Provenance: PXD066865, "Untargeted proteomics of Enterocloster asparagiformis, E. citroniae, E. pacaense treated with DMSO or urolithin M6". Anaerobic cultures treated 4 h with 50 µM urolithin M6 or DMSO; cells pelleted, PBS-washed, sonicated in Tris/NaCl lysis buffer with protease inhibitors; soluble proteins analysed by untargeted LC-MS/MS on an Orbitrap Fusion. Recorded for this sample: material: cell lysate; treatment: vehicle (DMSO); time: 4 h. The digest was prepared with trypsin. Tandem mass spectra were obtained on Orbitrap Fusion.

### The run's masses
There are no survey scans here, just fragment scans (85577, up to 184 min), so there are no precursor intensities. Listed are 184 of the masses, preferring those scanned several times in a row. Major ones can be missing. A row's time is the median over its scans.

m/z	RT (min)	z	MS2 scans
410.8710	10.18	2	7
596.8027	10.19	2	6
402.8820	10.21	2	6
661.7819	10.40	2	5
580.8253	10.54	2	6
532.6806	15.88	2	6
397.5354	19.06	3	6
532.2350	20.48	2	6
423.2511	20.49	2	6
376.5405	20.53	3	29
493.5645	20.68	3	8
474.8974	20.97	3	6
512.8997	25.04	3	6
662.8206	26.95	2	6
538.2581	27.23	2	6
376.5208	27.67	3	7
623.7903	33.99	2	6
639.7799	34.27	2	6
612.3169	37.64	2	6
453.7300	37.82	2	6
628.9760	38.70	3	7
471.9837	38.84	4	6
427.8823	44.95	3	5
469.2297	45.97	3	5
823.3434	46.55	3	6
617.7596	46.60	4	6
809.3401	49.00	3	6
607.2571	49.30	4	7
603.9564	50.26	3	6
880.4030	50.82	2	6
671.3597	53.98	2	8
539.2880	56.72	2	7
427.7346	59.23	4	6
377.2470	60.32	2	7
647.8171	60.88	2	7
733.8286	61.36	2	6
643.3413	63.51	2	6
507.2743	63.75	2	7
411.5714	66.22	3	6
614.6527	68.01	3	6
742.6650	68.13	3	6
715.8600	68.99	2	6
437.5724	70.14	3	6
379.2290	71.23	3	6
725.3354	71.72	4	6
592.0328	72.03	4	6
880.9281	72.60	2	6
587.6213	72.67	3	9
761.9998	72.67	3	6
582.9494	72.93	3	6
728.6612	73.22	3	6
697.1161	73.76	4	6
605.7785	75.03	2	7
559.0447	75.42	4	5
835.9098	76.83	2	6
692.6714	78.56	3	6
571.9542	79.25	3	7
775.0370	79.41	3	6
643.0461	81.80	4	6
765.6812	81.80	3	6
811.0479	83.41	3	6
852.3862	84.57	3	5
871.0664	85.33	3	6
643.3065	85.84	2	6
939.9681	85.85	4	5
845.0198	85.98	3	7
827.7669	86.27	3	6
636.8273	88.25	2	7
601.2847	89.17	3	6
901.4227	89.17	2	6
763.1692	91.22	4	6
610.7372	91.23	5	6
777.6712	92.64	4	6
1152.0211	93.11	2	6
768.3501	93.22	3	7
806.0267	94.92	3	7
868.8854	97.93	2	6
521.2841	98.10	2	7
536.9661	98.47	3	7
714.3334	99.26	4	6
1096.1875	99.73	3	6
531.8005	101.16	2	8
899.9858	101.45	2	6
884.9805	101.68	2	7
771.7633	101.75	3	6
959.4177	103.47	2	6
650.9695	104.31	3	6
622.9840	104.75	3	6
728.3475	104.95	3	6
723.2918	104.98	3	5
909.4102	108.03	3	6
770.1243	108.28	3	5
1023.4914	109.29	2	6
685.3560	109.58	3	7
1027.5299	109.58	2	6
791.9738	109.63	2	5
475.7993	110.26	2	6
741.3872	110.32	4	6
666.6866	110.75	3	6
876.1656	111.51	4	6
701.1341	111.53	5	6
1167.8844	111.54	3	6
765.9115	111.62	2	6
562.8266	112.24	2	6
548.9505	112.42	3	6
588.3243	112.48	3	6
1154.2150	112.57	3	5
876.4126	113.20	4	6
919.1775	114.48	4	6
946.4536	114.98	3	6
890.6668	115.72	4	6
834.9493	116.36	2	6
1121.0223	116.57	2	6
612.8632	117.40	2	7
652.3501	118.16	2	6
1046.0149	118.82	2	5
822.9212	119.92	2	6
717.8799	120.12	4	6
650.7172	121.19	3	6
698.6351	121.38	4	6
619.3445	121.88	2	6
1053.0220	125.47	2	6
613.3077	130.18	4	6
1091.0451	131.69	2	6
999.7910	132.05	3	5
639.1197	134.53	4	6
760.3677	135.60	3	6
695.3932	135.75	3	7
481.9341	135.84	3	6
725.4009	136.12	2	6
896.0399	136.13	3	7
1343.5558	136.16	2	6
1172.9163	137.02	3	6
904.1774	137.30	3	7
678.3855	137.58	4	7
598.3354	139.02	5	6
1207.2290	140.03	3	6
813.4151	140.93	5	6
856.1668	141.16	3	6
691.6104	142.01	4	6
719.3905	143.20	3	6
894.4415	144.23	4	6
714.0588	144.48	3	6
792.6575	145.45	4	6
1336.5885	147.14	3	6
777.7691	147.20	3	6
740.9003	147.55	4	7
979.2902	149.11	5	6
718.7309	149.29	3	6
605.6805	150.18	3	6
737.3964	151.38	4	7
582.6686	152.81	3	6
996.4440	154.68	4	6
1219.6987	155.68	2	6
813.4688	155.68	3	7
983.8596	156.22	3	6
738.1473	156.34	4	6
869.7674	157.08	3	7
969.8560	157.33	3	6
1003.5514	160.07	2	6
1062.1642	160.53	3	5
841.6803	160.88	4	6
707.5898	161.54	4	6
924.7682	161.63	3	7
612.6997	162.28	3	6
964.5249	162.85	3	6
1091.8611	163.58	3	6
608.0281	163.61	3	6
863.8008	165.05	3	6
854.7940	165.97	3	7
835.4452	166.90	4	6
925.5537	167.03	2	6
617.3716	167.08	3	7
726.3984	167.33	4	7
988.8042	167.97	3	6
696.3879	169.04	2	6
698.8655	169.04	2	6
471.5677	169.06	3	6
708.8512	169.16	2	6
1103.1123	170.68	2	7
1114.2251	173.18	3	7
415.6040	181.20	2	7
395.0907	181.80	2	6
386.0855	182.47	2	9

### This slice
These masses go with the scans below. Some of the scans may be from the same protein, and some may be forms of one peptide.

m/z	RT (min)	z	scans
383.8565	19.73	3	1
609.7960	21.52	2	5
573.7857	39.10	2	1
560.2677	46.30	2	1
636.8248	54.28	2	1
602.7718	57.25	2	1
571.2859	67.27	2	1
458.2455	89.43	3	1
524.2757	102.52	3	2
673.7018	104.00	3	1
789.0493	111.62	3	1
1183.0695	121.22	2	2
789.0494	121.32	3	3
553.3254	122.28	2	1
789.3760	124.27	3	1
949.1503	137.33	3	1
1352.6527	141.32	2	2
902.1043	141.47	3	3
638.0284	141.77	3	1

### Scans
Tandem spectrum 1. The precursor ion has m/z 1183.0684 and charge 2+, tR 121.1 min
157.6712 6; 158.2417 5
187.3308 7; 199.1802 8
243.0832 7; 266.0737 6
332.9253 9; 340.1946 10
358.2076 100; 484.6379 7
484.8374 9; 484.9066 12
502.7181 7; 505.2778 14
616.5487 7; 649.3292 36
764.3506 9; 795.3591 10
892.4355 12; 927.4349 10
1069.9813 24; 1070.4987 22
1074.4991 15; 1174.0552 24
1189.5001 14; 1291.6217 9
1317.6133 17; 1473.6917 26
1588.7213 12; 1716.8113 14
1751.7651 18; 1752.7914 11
Fragment ions: {"358.21": "y4", "505.28": "y5 +F", "649.33": "y7 +GS", "764.35": "y8 +D", "927.43": "y9 +Y", "1074.50": "y10 +F", "1189.50": "y11 +D", "1317.61": "y12 +K", "1473.69": "y14 +GV", "1588.72": "y15 +D", "1751.77": "y16 +Y", "1069.98": "y20++", "892.44": "b8", "1716.81": "b15", "340.19": "y4-H2O", "199.18": "a2", "1174.06": "precursor-H2O++"}
Sequences that fit:
1) LLSNSVYDGVKDFYDGSFPGGK (99%)

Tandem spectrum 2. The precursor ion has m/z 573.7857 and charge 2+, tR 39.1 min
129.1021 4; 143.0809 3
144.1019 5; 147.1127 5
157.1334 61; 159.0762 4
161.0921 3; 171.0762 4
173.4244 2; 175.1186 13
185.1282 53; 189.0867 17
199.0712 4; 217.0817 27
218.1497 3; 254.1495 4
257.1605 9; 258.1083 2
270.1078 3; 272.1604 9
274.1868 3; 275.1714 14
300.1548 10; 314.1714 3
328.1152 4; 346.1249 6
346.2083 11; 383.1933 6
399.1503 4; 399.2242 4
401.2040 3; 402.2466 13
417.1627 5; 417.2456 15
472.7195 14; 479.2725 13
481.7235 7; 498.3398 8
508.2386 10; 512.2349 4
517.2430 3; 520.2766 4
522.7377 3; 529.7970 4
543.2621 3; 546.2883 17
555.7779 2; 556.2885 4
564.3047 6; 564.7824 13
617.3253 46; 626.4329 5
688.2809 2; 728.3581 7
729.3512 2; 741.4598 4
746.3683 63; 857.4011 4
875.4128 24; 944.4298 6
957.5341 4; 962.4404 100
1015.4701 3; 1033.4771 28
Fragment ions: {"147.11": "y1 +K", "218.15": "y2 +A", "275.17": "y3 +G", "346.21": "y4 +A", "417.25": "y5 +A", "546.29": "y6 +E", "617.33": "y7 +A", "746.37": "y8 +E", "875.41": "y9 +E", "962.44": "y10 +S", "481.72": "y10++", "1033.48": "y11 +A", "517.24": "y11++", "185.13": "b2 +LA", "272.16": "b3 +S", "401.20": "b4 +E", "129.10": "y1-H2O", "257.16": "y3-H2O", "728.36": "y8-H2O", "857.40": "y9-H2O", "944.43": "y10-H2O", "472.72": "y10-H2O++", "1015.47": "y11-H2O", "508.24": "y11-H2O++", "254.15": "b3-H2O", "383.19": "b4-H2O", "512.23": "b5-H2O", "157.13": "a2", "564.78": "precursor-H2O++", "143.08": "AA internal", "159.08": "AS internal", "189.09": "SE-CO internal", "199.07": "SE-H2O internal", "217.08": "SE internal", "328.12": "SEE-H2O internal", "346.12": "SEE internal", "417.16": "ASEE internal"}
Sequences that fit:
1) LASEEAEAAGAK (99%)

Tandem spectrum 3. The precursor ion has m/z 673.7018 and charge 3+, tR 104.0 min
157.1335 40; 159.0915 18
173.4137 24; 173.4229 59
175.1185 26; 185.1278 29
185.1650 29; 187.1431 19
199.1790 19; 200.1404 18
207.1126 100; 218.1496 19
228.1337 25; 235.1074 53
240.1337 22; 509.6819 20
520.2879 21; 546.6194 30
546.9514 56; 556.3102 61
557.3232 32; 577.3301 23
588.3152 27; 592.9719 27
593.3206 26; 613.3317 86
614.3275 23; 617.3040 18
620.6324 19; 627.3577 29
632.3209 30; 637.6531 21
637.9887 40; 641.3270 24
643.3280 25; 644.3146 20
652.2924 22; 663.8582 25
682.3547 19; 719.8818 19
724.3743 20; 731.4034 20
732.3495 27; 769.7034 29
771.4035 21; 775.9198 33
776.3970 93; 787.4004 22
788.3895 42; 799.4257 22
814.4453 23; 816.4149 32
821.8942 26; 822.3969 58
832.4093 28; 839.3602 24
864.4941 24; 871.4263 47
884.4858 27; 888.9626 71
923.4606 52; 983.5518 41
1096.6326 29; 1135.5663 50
Fragment ions: {"556.31": "y6", "613.33": "y7 +G", "776.40": "y8 +Y", "923.46": "y9 +F", "185.13": "b2 +AI", "627.36": "b6", "884.49": "b9 +LGS", "983.55": "b10 +V", "1096.63": "b11 +I", "157.13": "a2"}
Sequences that fit:
1) AIQADKLGSVIFYGPPGTGK (90%)

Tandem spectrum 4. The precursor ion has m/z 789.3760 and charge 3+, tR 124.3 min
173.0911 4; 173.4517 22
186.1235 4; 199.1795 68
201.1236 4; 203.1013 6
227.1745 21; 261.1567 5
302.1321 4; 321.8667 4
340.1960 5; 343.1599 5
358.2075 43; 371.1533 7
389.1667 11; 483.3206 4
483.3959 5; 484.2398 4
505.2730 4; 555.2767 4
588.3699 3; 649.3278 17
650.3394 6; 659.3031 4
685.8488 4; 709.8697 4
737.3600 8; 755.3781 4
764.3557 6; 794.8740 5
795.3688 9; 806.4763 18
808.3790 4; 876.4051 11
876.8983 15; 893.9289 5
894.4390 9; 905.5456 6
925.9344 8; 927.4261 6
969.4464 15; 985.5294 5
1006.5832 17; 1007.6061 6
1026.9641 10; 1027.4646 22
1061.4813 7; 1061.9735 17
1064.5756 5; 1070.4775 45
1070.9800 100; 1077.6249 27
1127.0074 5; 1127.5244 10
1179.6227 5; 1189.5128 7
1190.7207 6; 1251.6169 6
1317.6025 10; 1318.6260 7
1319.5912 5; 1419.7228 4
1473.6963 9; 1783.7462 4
Relative to scan 1, the neutral mass is about 0.98 Da heavier. The peaks in common include scan 1's y4, y5, y7, y8, y9, y11, y12 and y14. Shifted by that mass, divided by the ion's charge: that scan's y20++ to 1070.48.
Fragment ions: {"261.16": "y3 +GGK", "358.21": "y4 +P", "505.27": "y5 +F", "649.33": "y7 +GS", "764.36": "y8 +D", "927.43": "y9 +Y", "1189.51": "y11 +DF", "1317.60": "y12 +K", "659.30": "y12++", "1473.70": "y14 +GV", "737.36": "y14++", "794.87": "y15++ +D", "876.41": "y16++ +Y", "925.93": "y17++ +V", "969.45": "y18++ +S", "1026.96": "y19++ +N[+0.9840]", "1070.48": "y20++ +S", "1127.01": "y21++ +L", "227.17": "b2 +LL", "186.12": "y2-H2O", "340.20": "y4-H2O", "1061.48": "y20-H2O++", "1061.97": "y20-NH3++", "199.18": "a2", "201.12": "LS internal", "302.13": "N[+0.9840]SV internal", "389.17": "SN[+0.9840]SV internal", "795.37": "y15++ isotope", "1027.46": "y19++ isotope", "1070.98": "y20++ isotope"}
Sequences that fit:
1) LLSN[+0.9840]SVYDGVKDFYDGSFPGGK (99%)

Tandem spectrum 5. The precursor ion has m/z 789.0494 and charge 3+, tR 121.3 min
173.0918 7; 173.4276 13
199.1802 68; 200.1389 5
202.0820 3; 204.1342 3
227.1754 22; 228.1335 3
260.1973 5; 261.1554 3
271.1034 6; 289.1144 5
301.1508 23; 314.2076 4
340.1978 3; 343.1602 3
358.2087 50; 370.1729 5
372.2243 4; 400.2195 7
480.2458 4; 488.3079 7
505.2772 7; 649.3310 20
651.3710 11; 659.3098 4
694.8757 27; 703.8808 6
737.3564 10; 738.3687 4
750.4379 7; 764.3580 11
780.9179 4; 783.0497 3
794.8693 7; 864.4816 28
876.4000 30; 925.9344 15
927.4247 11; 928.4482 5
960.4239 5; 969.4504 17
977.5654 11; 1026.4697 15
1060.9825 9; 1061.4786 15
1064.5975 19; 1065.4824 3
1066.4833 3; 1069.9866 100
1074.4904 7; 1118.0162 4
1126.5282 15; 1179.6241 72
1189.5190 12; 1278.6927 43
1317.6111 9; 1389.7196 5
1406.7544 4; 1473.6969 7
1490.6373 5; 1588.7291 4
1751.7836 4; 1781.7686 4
The same neutral mass as scan 1, in a different charge state and at about the same time. Shared peaks include scan 1's y9, y10, y11, y12, y14, y15, y16 and y20++.
Fragment ions: {"204.13": "y2 +GK", "261.16": "y3 +G", "358.21": "y4 +P", "505.28": "y5 +F", "649.33": "y7 +GS", "764.36": "y8 +D", "927.42": "y9 +Y", "1074.49": "y10 +F", "1189.52": "y11 +D", "1317.61": "y12 +K", "659.31": "y12++", "1473.70": "y14 +GV", "737.36": "y14++", "1588.73": "y15 +D", "794.87": "y15++", "1751.78": "y16 +Y", "876.40": "y16++", "925.93": "y17++ +V", "969.45": "y18++ +S", "1026.47": "y19++ +N", "1069.99": "y20++ +S", "1126.53": "y21++ +L", "227.18": "b2 +LL", "314.21": "b3 +S", "340.20": "y4-H2O", "1060.98": "y20-H2O++", "1061.48": "y20-NH3++", "1118.02": "y21-NH3++", "199.18": "a2", "783.05": "precursor-H2O+++", "202.08": "SN internal", "271.10": "SNS-H2O internal", "289.11": "SNS internal"}
Sequences that fit:
1) LLSNSVYDGVKDFYDGSFPGGK (99%)
Probable co-eluting peptide: TAQVDSINVYDILK, charge 2, m/z 789.92; its peaks: b2 173.09, y2 260.20, b3 301.15, b4 400.22, y4 488.31, y5 651.37, y6 750.44, y7 864.48, y8 977.57, y9 1064.60, y10 1179.62, y11 1278.69, y12 1406.75

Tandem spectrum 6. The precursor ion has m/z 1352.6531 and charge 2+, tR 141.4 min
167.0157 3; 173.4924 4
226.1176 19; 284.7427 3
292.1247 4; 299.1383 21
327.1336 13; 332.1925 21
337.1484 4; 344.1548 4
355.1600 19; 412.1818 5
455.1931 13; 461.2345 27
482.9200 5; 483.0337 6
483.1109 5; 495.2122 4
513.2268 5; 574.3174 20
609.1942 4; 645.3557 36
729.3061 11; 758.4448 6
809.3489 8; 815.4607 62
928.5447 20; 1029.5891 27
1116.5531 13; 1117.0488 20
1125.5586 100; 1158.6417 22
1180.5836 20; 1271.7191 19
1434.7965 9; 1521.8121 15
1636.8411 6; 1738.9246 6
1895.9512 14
Fragment ions: {"332.19": "y4", "461.23": "y5 +E", "574.32": "y6 +I", "645.36": "y7 +A", "758.44": "y8 +L", "815.46": "y9 +G", "928.54": "y10 +I", "1029.59": "y11 +T", "1158.64": "y12 +E", "1271.72": "y13 +L", "1521.81": "y15 +SY", "1636.84": "y16 +D", "1895.95": "y19 +GTT", "1125.56": "y22++ +PQE", "327.13": "b2 +YY", "455.19": "b3 +Q", "809.35": "b6 +PQE", "1116.55": "y22-H2O++", "1117.05": "y22-NH3++", "1180.58": "y23-H2O++", "299.14": "a2", "226.12": "QP internal", "337.15": "PQE-H2O internal", "355.16": "PQE internal", "412.18": "PQEG internal", "513.23": "PQEGT internal"}
Sequences that fit:
1) YYQPQEGTTDSYLETIGLAIEGGAK (99%)

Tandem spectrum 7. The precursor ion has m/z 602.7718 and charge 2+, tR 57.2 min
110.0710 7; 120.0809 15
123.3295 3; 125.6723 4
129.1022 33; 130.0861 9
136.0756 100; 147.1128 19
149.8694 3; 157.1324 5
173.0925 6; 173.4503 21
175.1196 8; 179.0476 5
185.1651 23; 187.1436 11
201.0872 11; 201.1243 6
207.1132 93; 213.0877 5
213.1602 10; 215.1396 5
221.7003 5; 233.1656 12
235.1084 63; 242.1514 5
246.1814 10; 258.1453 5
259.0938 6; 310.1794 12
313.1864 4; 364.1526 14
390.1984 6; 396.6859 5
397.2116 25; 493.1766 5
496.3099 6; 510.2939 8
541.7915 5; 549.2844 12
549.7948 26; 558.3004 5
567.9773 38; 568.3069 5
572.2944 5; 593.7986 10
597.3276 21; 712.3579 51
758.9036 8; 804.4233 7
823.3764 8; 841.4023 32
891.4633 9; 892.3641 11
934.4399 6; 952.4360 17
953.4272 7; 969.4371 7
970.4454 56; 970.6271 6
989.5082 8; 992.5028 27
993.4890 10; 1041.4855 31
Fragment ions: {"147.11": "y1 +K", "310.18": "y2 +Y", "397.21": "y3 +S", "510.29": "y4 +I", "597.33": "y5 +S", "712.36": "y6 +N[+0.9840]", "841.40": "y7 +E", "970.45": "y8 +E", "1041.49": "y9 +A", "235.11": "b2 +YA", "364.15": "b3 +E", "129.10": "y1-H2O", "130.09": "y1-NH3", "952.44": "y8-H2O", "953.43": "y8-NH3", "207.11": "a2", "173.09": "AE-CO internal", "201.09": "AE internal", "201.12": "SI internal", "259.09": "EE internal", "136.08": "immonium Y"}
Sequences that fit:
1) YAEEN[+0.9840]SISYK (99%)

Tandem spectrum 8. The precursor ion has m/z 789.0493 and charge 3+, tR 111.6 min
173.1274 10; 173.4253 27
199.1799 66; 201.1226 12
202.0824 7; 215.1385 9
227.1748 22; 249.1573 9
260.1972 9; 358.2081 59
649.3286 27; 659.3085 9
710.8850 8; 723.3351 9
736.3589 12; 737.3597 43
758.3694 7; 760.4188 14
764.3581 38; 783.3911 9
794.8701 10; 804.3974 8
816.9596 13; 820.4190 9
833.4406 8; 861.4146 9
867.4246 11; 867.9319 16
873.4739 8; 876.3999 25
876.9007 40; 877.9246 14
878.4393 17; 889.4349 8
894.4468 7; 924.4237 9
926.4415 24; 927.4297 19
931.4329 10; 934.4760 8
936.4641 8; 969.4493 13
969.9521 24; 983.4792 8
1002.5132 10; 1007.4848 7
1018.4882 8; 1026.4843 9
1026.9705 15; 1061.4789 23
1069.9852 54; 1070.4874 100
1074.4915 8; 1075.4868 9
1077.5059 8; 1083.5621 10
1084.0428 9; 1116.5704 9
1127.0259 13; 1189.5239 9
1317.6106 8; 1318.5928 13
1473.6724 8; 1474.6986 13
The same precursor as scan 5, but 10 min earlier. Shared peaks include scan 5's y12, y12++, y14++, y15++, y16++, y18++, y19++ and y20++.
Fragment ions: {"358.21": "y4", "649.33": "y7 +GSF", "764.36": "y8 +D", "927.43": "y9 +Y", "1074.49": "y10 +F", "1189.52": "y11 +D", "1317.61": "y12 +K", "659.31": "y12++", "737.36": "y14++ +GV", "794.87": "y15++ +D", "876.40": "y16++ +Y", "969.45": "y18++ +SV", "1026.48": "y19++ +N", "1069.99": "y20++ +S", "227.17": "b2 +LL", "1061.48": "y20-NH3++", "199.18": "a2", "173.13": "LS-CO internal", "201.12": "LS internal", "202.08": "SN internal", "876.90": "y16++ isotope", "969.95": "y18++ isotope", "1070.49": "y20++ isotope", "1075.49": "y10 isotope"}
Sequences that fit:
1) LLSNSVYDGVKDFYDGSFPGGK (99%)

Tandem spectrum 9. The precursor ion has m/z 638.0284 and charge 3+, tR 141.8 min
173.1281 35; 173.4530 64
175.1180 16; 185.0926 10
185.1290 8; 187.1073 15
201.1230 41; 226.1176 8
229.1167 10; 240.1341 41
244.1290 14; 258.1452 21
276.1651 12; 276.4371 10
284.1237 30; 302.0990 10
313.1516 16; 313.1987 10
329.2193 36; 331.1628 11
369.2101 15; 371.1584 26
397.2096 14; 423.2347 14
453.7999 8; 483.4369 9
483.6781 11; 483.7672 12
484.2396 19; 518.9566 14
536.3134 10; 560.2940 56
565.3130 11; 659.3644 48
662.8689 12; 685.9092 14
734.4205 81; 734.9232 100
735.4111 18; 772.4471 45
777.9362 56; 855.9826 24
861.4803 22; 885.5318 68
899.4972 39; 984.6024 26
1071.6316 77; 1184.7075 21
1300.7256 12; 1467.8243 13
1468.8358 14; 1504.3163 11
Fragment ions: {"175.12": "y1 +R", "276.17": "y2 +T", "423.23": "y3 +F", "560.29": "y4 +H", "659.36": "y5 +V", "772.45": "y6 +L", "885.53": "y7 +L", "984.60": "y8 +V", "1071.63": "y9 +S", "536.31": "y9++", "1184.71": "y10 +I", "1467.82": "y13 +PAD", "734.42": "y13++", "777.94": "y14++ +S", "855.98": "y16++ +GV", "899.50": "y17++ +S", "201.12": "b2 +IS", "258.15": "b3 +G", "240.13": "b3-H2O", "173.13": "a2", "185.09": "SP internal", "187.11": "VS internal", "226.12": "SGV-H2O internal", "229.12": "DI internal", "244.13": "SGV internal", "284.12": "PAD internal", "331.16": "SGVS internal", "371.16": "SPAD internal", "397.21": "PADI internal", "484.24": "PADIS internal", "734.92": "y13++ isotope", "1468.84": "y13 isotope"}
Sequences that fit:
1) ISGVSPADISVLLVHFTR via the M+1 peak (99%)

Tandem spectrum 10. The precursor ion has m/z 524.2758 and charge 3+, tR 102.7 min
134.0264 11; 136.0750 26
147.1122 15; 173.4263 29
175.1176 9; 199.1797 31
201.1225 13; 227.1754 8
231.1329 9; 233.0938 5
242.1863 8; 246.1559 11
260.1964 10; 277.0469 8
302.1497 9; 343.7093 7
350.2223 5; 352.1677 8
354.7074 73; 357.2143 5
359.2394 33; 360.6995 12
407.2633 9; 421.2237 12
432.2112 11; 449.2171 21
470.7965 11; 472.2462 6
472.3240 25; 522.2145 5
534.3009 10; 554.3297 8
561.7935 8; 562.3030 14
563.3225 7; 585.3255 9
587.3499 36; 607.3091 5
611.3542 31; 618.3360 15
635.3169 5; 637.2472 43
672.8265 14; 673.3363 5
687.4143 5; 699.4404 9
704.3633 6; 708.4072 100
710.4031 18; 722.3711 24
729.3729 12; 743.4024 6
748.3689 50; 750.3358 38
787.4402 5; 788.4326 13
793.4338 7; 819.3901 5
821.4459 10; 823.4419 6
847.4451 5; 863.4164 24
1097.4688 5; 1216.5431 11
Fragment ions: {"147.11": "y1 +K", "260.20": "y2 +I", "407.26": "y3 +F", "554.33": "y4 +F", "611.35": "y5 +G", "708.41": "y6 +P", "354.71": "y6++", "823.44": "y7 +D", "1216.54": "y10 +DDY", "672.83": "y11++ +K", "729.37": "y12++ +L", "227.18": "b2 +IL", "585.33": "b5 +KDD", "863.42": "b7 +YD", "432.21": "b7++", "242.19": "y2-H2O", "199.18": "a2", "302.15": "PGF internal", "352.17": "GFF internal", "357.21": "LKD internal", "449.22": "PGFF internal", "562.30": "PGFFI internal", "136.08": "immonium Y"}
Sequences that fit:
1) ILKDDYDPGFFIK (99%)

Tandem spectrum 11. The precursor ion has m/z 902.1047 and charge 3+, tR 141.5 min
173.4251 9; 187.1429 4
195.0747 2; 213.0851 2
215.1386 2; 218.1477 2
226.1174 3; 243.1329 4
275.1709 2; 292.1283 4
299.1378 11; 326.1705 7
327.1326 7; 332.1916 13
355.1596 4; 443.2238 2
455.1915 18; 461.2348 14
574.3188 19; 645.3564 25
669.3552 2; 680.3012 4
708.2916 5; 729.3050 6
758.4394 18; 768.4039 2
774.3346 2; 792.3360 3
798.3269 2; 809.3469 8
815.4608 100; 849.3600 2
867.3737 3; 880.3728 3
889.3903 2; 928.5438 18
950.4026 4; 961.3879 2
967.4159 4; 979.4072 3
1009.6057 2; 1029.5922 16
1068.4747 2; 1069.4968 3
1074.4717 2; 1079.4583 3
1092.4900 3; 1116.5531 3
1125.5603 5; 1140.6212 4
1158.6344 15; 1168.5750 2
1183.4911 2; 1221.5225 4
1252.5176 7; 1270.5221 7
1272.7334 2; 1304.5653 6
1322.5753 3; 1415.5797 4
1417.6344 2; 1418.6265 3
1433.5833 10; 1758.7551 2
Same neutral mass as scan 6, in a different charge state and at about the same time. The peaks in common include scan 6's y6, y7, y8, y9, y10, y11, y12 and y22++.
Fragment ions: {"218.15": "y2 +AK", "275.17": "y3 +G", "332.19": "y4 +G", "461.23": "y5 +E", "574.32": "y6 +I", "645.36": "y7 +A", "758.44": "y8 +L", "815.46": "y9 +G", "928.54": "y10 +I", "1029.59": "y11 +T", "1158.63": "y12 +E", "1125.56": "y22++", "327.13": "b2 +YY", "455.19": "b3 +Q", "680.30": "b5 +PQ", "809.35": "b6 +E", "967.42": "b8 +GT", "1183.49": "b10 +TD", "1270.52": "b11 +S", "1433.58": "b12 +Y", "443.22": "y5-H2O", "1140.62": "y12-H2O", "1116.55": "y22-H2O++", "1252.52": "b11-H2O", "1415.58": "b12-H2O", "1758.76": "b15-H2O", "299.14": "a2", "187.14": "TI-CO internal", "215.14": "TI internal", "226.12": "QP internal", "243.13": "LE internal", "292.13": "YQ internal", "355.16": "PQE internal"}
Sequences that fit:
1) YYQPQEGTTDSYLETIGLAIEGGAK (99%)

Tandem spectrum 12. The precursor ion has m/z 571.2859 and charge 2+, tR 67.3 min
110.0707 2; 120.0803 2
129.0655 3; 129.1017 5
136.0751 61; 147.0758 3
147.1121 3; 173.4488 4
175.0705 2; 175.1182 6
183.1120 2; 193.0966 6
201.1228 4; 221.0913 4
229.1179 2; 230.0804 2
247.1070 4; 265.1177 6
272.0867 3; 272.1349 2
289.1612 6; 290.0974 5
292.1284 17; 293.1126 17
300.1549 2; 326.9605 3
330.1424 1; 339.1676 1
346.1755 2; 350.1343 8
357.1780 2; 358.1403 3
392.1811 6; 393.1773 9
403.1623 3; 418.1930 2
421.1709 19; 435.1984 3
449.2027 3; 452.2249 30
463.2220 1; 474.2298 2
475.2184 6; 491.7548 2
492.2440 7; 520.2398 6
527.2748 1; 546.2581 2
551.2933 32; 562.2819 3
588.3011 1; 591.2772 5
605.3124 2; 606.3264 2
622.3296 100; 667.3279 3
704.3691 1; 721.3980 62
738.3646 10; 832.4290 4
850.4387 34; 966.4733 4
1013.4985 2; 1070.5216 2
Fragment ions: {"175.12": "y1 +R", "289.16": "y2 +N", "452.22": "y3 +Y", "551.29": "y4 +V", "622.33": "y5 +A", "721.40": "y6 +V", "850.44": "y7 +E", "1013.50": "y8 +Y", "1070.52": "y9 +G", "129.07": "b2 +AG", "292.13": "b3 +Y", "421.17": "b4 +E", "520.24": "b5 +V", "591.28": "b6 +A", "272.13": "y2-NH3", "435.20": "y3-NH3", "704.37": "y6-NH3", "832.43": "y7-H2O", "403.16": "b4-H2O", "393.18": "a4", "492.24": "a5", "562.28": "precursor-H2O++", "193.10": "GY-CO internal", "201.12": "EV-CO internal", "221.09": "GY internal", "229.12": "EV internal", "265.12": "YE-CO internal", "293.11": "YE internal", "300.15": "EVA internal", "350.13": "GYE internal", "392.18": "YEV internal", "449.20": "GYEV internal", "136.08": "immonium Y"}
Sequences that fit:
1) AGYEVAVYNR (99%)

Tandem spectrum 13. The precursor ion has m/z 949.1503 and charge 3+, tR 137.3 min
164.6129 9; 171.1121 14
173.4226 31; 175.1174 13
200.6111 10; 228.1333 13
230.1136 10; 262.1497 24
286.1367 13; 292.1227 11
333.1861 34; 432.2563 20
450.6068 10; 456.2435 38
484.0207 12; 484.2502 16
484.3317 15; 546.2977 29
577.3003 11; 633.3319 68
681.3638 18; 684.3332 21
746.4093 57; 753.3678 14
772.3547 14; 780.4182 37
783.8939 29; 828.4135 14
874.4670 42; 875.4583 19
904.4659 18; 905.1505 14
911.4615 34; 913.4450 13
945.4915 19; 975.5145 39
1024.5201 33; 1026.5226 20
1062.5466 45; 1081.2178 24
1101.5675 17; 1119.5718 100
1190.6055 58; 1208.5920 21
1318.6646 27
Fragment ions: {"175.12": "y1 +R", "262.15": "y2 +S", "333.19": "y3 +A", "432.26": "y4 +V", "546.30": "y5 +N", "633.33": "y6 +S", "746.41": "y7 +L", "874.47": "y8 +Q", "975.51": "y9 +T", "1062.55": "y10 +S", "1119.57": "y11 +G", "1190.61": "y12 +A", "1318.66": "y14 +GA", "171.11": "b2 +AV", "228.13": "b3 +G", "456.24": "b5 +LD", "780.42": "b8 +PQV", "911.46": "b9 +M", "1101.57": "y11-H2O", "1208.59": "b12-H2O", "230.11": "TQ internal", "286.14": "GLD internal", "684.33": "PQVMLD internal"}
Sequences that fit:
1) AVGLDPQVMLDSISTGAAGSTQLSNVASR (99%)

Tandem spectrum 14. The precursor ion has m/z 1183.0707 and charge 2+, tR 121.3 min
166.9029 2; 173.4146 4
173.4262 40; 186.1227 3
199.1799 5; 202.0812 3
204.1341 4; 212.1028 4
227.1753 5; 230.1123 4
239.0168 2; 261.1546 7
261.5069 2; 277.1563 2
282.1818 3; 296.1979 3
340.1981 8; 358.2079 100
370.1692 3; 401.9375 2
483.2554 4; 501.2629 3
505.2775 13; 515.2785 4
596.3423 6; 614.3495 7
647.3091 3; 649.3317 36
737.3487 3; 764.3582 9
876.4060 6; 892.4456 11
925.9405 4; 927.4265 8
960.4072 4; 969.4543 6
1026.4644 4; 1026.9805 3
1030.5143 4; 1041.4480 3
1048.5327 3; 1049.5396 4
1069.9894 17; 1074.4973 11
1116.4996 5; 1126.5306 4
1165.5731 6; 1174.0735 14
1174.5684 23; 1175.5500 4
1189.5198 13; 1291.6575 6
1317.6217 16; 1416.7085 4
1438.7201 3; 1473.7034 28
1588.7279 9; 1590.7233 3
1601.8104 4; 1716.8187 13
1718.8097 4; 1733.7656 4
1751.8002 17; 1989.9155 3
The same neutral mass as scan 5, in a different charge state and at about the same time. Recurring here: that scan's y15, y16, y16++, y17++, y18++, y19++, y20++ and y21++.
Fragment ions: {"204.13": "y2 +GK", "261.15": "y3 +G", "358.21": "y4 +P", "505.28": "y5 +F", "649.33": "y7 +GS", "764.36": "y8 +D", "927.43": "y9 +Y", "1074.50": "y10 +F", "1189.52": "y11 +D", "1317.62": "y12 +K", "1473.70": "y14 +GV", "737.35": "y14++", "1588.73": "y15 +D", "1751.80": "y16 +Y", "876.41": "y16++", "925.94": "y17++ +V", "969.45": "y18++ +S", "1026.46": "y19++ +N", "1069.99": "y20++ +S", "1126.53": "y21++ +L", "227.18": "b2 +LL", "515.28": "b5 +SNS", "614.35": "b6 +V", "892.45": "b8 +YD", "1048.53": "b10 +GV", "1291.66": "b12 +KD", "1438.72": "b13 +F", "1601.81": "b14 +Y", "1716.82": "b15 +D", "186.12": "y2-H2O", "340.20": "y4-H2O", "1733.77": "y16-H2O", "296.20": "b3-H2O", "596.34": "b6-H2O", "1030.51": "b10-H2O", "1989.92": "b18-H2O", "199.18": "a2", "1174.07": "precursor-H2O++", "1174.57": "precursor-NH3++", "202.08": "SN internal", "212.10": "PGG internal", "1049.54": "b10 isotope"}
Sequences that fit:
1) LLSNSVYDGVKDFYDGSFPGGK (99%)

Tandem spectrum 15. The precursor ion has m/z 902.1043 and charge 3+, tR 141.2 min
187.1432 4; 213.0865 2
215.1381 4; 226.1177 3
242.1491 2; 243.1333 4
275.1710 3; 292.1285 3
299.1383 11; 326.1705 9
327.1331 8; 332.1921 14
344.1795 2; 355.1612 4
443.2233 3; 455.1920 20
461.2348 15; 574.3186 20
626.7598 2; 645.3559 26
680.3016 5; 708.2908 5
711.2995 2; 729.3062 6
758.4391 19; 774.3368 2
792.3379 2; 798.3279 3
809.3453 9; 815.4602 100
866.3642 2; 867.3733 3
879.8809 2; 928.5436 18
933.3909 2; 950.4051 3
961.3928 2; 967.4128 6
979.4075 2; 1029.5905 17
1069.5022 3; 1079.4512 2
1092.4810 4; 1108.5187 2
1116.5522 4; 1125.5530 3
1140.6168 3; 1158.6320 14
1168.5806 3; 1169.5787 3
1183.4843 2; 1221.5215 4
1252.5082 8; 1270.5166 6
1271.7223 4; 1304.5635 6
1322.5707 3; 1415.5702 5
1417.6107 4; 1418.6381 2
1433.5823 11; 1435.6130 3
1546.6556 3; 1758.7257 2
Same neutral mass as scan 6, at another charge and at about the same time. The peaks in common include scan 6's y7, y8, y9, y10, y11, y12, y13 and y22++.
Fragment ions: {"275.17": "y3 +GAK", "332.19": "y4 +G", "461.23": "y5 +E", "574.32": "y6 +I", "645.36": "y7 +A", "758.44": "y8 +L", "815.46": "y9 +G", "928.54": "y10 +I", "1029.59": "y11 +T", "1158.63": "y12 +E", "1271.72": "y13 +L", "1125.55": "y22++", "327.13": "b2 +YY", "455.19": "b3 +Q", "680.30": "b5 +PQ", "809.35": "b6 +E", "866.36": "b7 +G", "967.41": "b8 +T", "1183.48": "b10 +TD", "1270.52": "b11 +S", "1433.58": "b12 +Y", "1546.66": "b13 +L", "443.22": "y5-H2O", "1140.62": "y12-H2O", "1116.55": "y22-H2O++", "1252.51": "b11-H2O", "1415.57": "b12-H2O", "299.14": "a2", "187.14": "TI-CO internal", "215.14": "TI internal", "226.12": "QP internal", "242.15": "GLA internal", "243.13": "LE internal", "292.13": "YQ internal", "326.17": "LET-H2O internal", "344.18": "LET internal", "355.16": "PQE internal"}
Sequences that fit:
1) YYQPQEGTTDSYLETIGLAIEGGAK (99%)

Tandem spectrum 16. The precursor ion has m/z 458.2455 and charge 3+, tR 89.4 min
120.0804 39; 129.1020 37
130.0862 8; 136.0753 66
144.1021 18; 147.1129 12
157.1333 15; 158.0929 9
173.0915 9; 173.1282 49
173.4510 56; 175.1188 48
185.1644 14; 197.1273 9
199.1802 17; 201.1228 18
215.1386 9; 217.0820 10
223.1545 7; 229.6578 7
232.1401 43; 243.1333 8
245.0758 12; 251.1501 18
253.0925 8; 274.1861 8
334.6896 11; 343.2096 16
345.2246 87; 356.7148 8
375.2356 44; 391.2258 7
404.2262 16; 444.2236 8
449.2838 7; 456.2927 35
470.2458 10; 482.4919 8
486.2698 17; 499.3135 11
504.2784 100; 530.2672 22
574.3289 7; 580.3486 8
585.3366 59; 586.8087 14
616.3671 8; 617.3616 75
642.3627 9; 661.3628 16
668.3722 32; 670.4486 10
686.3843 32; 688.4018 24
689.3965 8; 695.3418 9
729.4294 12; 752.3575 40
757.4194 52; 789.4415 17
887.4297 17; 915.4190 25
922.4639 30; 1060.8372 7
Fragment ions: {"175.12": "y1 +R", "232.14": "y2 +G", "345.22": "y3 +L", "229.66": "y4++ +L", "404.23": "y7++ +EGY", "922.46": "y8 +D", "530.27": "y9++ +H", "586.81": "y10++ +L", "201.12": "b2 +SI", "695.34": "b6", "752.36": "b7 +G", "915.42": "b8 +Y", "158.09": "y1-NH3", "661.36": "y6-NH3", "173.13": "a2", "887.43": "a8", "136.08": "immonium Y"}
Sequences that fit:
1) SILHDEGYLLGR (99%)
Probable co-eluting peptide: RVSLETALETVR, charge 3, m/z 458.60; its peaks: y2 274.19, b3 343.21, y3 375.24, b4 456.29, y4 504.28, b5 585.34, y5 617.36, b6 686.38, y6 688.40, b7 757.42, y7 789.44

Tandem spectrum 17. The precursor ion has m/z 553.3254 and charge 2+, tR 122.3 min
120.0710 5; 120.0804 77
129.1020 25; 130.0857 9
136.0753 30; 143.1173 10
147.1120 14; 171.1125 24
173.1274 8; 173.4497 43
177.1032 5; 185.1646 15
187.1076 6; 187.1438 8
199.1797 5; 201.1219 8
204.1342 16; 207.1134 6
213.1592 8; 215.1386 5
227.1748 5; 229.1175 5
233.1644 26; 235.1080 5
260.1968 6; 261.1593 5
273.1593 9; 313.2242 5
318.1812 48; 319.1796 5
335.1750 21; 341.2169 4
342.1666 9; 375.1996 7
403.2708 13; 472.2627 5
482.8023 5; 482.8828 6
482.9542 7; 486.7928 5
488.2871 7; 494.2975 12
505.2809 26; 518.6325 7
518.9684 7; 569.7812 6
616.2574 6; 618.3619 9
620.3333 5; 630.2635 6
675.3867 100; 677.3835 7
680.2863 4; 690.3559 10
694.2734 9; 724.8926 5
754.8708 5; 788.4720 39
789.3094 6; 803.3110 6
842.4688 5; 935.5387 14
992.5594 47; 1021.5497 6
Fragment ions: {"147.11": "y1 +K", "204.13": "y2 +G", "335.18": "y3 +M", "505.28": "y5 +GI", "618.36": "y6 +I", "675.39": "y7 +G", "788.47": "y8 +I", "935.54": "y9 +F", "992.56": "y10 +G", "171.11": "b2 +IG", "318.18": "b3 +F", "488.29": "b5 +IG", "129.10": "y1-H2O", "130.09": "y1-NH3", "187.11": "y2-NH3", "143.12": "a2", "233.16": "FI-CO internal", "261.16": "FI internal", "341.22": "IGIG internal", "375.20": "GFIG internal", "120.08": "immonium F"}
Sequences that fit:
1) IGFIGIGIMGK (98%)

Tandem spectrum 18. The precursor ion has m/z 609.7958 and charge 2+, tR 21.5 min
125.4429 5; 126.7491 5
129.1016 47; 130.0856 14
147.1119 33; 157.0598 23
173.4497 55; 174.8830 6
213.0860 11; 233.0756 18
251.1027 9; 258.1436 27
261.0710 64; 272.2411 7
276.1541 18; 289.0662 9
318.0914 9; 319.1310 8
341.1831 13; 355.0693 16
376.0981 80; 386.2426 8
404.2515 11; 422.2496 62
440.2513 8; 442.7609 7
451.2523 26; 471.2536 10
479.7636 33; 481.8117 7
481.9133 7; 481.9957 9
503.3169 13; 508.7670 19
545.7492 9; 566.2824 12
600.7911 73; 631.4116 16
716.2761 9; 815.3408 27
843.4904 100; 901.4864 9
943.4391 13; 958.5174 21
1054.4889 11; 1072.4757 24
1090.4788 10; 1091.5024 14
Fragment ions: -
Sequences that fit: unassigned

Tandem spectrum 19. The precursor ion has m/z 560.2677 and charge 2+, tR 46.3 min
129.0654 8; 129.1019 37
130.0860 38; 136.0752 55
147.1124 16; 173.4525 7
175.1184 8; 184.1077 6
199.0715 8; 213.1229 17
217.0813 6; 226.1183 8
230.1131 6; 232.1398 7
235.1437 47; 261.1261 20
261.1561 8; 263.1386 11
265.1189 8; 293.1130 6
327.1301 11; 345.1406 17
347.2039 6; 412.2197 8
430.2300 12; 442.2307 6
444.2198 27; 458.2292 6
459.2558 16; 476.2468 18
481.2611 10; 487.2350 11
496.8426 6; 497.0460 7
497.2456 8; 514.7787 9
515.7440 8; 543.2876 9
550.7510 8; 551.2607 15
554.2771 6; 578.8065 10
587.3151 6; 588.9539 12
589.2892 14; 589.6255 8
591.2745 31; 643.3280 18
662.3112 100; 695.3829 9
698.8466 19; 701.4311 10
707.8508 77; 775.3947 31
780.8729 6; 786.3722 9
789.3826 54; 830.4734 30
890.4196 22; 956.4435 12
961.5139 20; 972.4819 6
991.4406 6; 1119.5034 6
Fragment ions: {"175.12": "y1 +R", "347.20": "y3 +TA", "476.25": "y4 +E", "591.27": "y5 +D", "662.31": "y6 +A", "775.39": "y7 +I", "890.42": "y8 +D", "129.07": "b2 +AG", "230.11": "b3 +T", "345.14": "b4 +D", "458.23": "b5 +I", "487.24": "y9-H2O++", "515.74": "y10-H2O++", "327.13": "b4-H2O", "430.23": "a5", "551.26": "precursor-H2O++"}
Sequences that fit:
1) AGTDIADETAR (99%)

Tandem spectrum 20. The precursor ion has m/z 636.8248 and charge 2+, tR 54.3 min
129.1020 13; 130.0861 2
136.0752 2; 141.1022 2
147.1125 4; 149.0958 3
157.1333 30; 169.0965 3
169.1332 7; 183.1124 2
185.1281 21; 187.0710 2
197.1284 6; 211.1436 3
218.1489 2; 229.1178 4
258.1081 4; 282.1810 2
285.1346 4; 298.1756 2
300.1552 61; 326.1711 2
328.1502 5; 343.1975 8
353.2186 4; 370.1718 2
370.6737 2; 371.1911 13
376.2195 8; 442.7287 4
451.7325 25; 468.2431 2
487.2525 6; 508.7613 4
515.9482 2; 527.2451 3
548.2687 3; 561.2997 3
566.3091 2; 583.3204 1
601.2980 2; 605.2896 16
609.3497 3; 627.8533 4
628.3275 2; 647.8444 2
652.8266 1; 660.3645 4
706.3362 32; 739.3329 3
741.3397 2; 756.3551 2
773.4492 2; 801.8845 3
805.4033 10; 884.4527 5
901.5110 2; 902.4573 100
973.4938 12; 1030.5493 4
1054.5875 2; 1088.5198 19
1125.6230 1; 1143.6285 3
Fragment ions: {"147.11": "y1 +K", "218.15": "y2 +A", "376.22": "y4 +TG", "548.27": "y6 +GD", "605.29": "y7 +G", "706.34": "y8 +T", "805.40": "y9 +V", "902.46": "y10 +P", "451.73": "y10++", "973.49": "y11 +A", "487.25": "y11++", "1088.52": "y12 +D", "185.13": "b2 +AL", "300.16": "b3 +D", "371.19": "b4 +A", "468.24": "b5 +P", "129.10": "y1-H2O", "130.09": "y1-NH3", "884.45": "y10-H2O", "442.73": "y10-H2O++", "157.13": "a2", "343.20": "a4", "141.10": "AP-CO internal", "169.10": "AP internal", "169.13": "PV-CO internal", "187.07": "DA internal", "197.13": "PV internal", "229.12": "LD internal", "298.18": "PVT internal", "527.25": "PVTGGD internal"}
Sequences that fit:
1) ALDAPVTGGDTGAK (99%)

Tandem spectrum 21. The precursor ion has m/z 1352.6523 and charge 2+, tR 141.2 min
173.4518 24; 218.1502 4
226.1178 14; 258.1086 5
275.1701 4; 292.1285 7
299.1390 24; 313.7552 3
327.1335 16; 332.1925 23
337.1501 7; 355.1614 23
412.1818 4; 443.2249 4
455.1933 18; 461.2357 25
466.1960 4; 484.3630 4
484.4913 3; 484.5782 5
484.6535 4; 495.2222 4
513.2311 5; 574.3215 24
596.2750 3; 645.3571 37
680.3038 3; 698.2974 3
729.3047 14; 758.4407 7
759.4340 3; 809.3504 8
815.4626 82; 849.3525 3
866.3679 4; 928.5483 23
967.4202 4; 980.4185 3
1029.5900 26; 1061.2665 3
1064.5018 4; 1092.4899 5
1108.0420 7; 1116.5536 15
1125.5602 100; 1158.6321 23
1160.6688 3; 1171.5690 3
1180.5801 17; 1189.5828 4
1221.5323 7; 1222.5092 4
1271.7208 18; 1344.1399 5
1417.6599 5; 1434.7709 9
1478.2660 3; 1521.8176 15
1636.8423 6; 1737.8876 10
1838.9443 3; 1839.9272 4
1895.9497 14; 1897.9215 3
Same neutral mass as scan 15, in a different charge state and at about the same time. Recurring here: scan 15's y7, y8, y9, y10, y11, y12, y13 and y22++.
Fragment ions: {"218.15": "y2 +AK", "275.17": "y3 +G", "332.19": "y4 +G", "461.24": "y5 +E", "574.32": "y6 +I", "645.36": "y7 +A", "758.44": "y8 +L", "815.46": "y9 +G", "928.55": "y10 +I", "1029.59": "y11 +T", "1158.63": "y12 +E", "1271.72": "y13 +L", "1434.77": "y14 +Y", "1521.82": "y15 +S", "1636.84": "y16 +D", "1737.89": "y17 +T", "1838.94": "y18 +T", "1895.95": "y19 +G", "1125.56": "y22++ +PQE", "1189.58": "y23++ +Q", "327.13": "b2 +YY", "455.19": "b3 +Q", "680.30": "b5 +PQ", "809.35": "b6 +E", "866.37": "b7 +G", "967.42": "b8 +T", "443.22": "y5-H2O", "1116.55": "y22-H2O++", "1180.58": "y23-H2O++", "299.14": "a2", "1344.14": "precursor-NH3++", "226.12": "QP internal", "258.11": "QE internal", "292.13": "YQ internal", "337.15": "PQE-H2O internal", "355.16": "PQE internal", "412.18": "PQEG internal", "513.23": "PQEGT internal"}
Sequences that fit:
1) YYQPQEGTTDSYLETIGLAIEGGAK (99%)

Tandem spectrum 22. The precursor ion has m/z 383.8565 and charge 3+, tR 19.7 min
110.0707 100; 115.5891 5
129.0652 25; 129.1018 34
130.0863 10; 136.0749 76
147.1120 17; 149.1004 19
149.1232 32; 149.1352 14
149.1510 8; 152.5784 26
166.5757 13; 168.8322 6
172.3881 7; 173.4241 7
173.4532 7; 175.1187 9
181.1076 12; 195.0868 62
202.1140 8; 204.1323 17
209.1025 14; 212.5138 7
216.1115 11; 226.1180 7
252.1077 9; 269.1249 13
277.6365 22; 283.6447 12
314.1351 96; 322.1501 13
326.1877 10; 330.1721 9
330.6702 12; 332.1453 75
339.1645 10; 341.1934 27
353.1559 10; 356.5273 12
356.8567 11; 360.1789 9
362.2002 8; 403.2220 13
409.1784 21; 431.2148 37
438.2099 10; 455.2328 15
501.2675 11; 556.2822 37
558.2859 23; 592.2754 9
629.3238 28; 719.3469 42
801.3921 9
Fragment ions: {"147.11": "y1 +K", "204.13": "y2 +G", "341.19": "y3 +H", "455.23": "y4 +N", "556.28": "y5 +T", "719.35": "y6 +Y", "360.18": "y6++", "195.09": "b2 +HG", "332.15": "b3 +H", "166.58": "b3++", "431.21": "b4 +V", "216.11": "b4++", "129.10": "y1-H2O", "130.09": "y1-NH3", "438.21": "y4-NH3", "801.39": "y7-NH3", "314.14": "b3-H2O", "339.16": "b6-H2O++", "403.22": "a4", "252.11": "NH internal", "353.16": "TNH internal", "110.07": "immonium H", "136.07": "immonium Y"}
Sequences that fit:
1) HGHVYTNHGK (99%)

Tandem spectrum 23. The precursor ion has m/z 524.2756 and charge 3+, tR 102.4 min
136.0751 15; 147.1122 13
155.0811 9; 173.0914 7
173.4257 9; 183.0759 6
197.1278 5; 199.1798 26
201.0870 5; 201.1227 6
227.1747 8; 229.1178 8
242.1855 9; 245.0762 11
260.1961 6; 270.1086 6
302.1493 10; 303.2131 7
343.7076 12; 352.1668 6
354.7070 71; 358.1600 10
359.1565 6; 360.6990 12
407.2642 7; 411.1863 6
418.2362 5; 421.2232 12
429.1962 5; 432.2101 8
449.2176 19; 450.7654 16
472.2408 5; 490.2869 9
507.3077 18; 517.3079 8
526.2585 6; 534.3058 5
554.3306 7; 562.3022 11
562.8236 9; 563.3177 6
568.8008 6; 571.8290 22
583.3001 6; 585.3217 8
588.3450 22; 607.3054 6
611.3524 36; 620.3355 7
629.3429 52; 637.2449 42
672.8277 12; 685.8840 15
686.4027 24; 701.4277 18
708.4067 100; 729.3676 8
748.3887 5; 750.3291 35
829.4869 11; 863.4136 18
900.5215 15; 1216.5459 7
Same precursor as scan 10 and at about the same time. Shared peaks include scan 10's y3, y4, y5, y6, y6++, y10, y11++ and y12++.
Fragment ions: {"147.11": "y1 +K", "260.20": "y2 +I", "407.26": "y3 +F", "554.33": "y4 +F", "611.35": "y5 +G", "708.41": "y6 +P", "354.71": "y6++", "1216.55": "y10", "672.83": "y11++ +K", "729.37": "y12++ +L", "227.17": "b2 +IL", "585.32": "b5 +KDD", "748.39": "b6 +Y", "863.41": "b7 +D", "432.21": "b7++", "242.19": "y2-H2O", "199.18": "a2", "270.11": "DPG internal", "302.15": "PGF internal", "352.17": "GFF internal", "359.16": "KDD internal", "449.22": "PGFF internal", "472.24": "LKDD internal", "562.30": "PGFFI internal", "136.08": "immonium Y"}
Sequences that fit:
1) ILKDDYDPGFFIK (99%)
Probable co-eluting peptide: EALDEIAQLAVDRK, charge 3, m/z 524.29; its peaks: b2 201.09, y2 303.21, b4 429.20, y4 517.31, y5 588.35, y6 701.43, y7 829.49, y8 900.52

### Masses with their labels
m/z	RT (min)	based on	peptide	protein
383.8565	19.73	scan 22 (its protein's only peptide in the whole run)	HGHVYTNHGK	tgt (rests on one peptide)
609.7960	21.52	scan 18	unknown	-
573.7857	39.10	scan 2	LASEEAEAAGAK	Phosphogluconate dehydrogenase (Decarboxylating), NAD binding domain protein (C0DB73)
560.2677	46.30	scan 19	AGTDIADETAR	HAMP domain-containing methyl-accepting chemotaxis protein (A0ABV1D7B6)
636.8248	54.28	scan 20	ALDAPVTGGDTGAK	Phosphogluconate dehydrogenase (Decarboxylating), NAD binding domain protein (C0DB73)
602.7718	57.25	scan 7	YAEEN[+0.9840]SISYK	BMP family ABC transporter substrate-binding protein (A0A3E2VHE3)
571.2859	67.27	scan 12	AGYEVAVYNR	Phosphogluconate dehydrogenase (Decarboxylating), NAD binding domain protein (C0DB73)
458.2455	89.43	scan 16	SILHDEGYLLGR	HAMP domain-containing methyl-accepting chemotaxis protein (A0ABV1D7B6)
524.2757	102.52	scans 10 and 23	ILKDDYDPGFFIK	Phosphogluconate dehydrogenase (Decarboxylating), NAD binding domain protein (C0DB73)
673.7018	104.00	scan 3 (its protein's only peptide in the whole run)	AIQADKLGSVIFYGPPGTGK	Replication-associated recombination protein A (A0AA41K5A4) (rests on one peptide)
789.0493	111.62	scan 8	LLSNSVYDGVKDFYDGSFPGGK	BMP family ABC transporter substrate-binding protein (A0A3E2VHE3)
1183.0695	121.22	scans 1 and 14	LLSNSVYDGVKDFYDGSFPGGK	BMP family ABC transporter substrate-binding protein (A0A3E2VHE3)
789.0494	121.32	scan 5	LLSNSVYDGVKDFYDGSFPGGK	BMP family ABC transporter substrate-binding protein (A0A3E2VHE3)
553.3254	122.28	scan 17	IGFIGIGIMGK	Phosphogluconate dehydrogenase (Decarboxylating), NAD binding domain protein (C0DB73)
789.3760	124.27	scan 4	LLSN[+0.9840]SVYDGVKDFYDGSFPGGK	BMP family ABC transporter substrate-binding protein (A0A3E2VHE3)
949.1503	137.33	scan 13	AVGLDPQVMLDSISTGAAGSTQLSNVASR	Phosphogluconate dehydrogenase (Decarboxylating), NAD binding domain protein (C0DB73)
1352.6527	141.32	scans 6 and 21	YYQPQEGTTDSYLETIGLAIEGGAK	BMP family ABC transporter substrate-binding protein (A0A3E2VHE3)
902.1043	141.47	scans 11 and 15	YYQPQEGTTDSYLETIGLAIEGGAK	BMP family ABC transporter substrate-binding protein (A0A3E2VHE3)
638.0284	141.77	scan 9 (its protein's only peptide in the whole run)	ISGVSPADISVLLVHFTR via the M+1 peak	mnmG (rests on one peptide)

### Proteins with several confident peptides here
- Scans 1, 4, 5, 6, 7, 8, 11, 14, 15 and 21: 3 peptides of BMP family ABC transporter substrate-binding protein (ABID13_005223, A0A3E2VHE3, Enterocloster citroniae). These scans cover residues 94-128 and 307-328 of its 396 residues.
- Scans 2, 10, 12, 13, 17, 20 and 23: 6 peptides of Phosphogluconate dehydrogenase (Decarboxylating), NAD binding domain protein (CLOSTASPAR_06528, C0DB73, [Clostridium] asparagiforme). These scans cover residues 19-29, 38-47, 131-144, 209-250 and 258-269 of its 302 residues.
- Scans 16 and 19: 2 peptides of HAMP domain-containing methyl-accepting chemotaxis protein (WMQ36_12865, A0ABV1D7B6, Enterocloster hominis). These scans cover residues 258-269 and 470-480 of its 562 residues.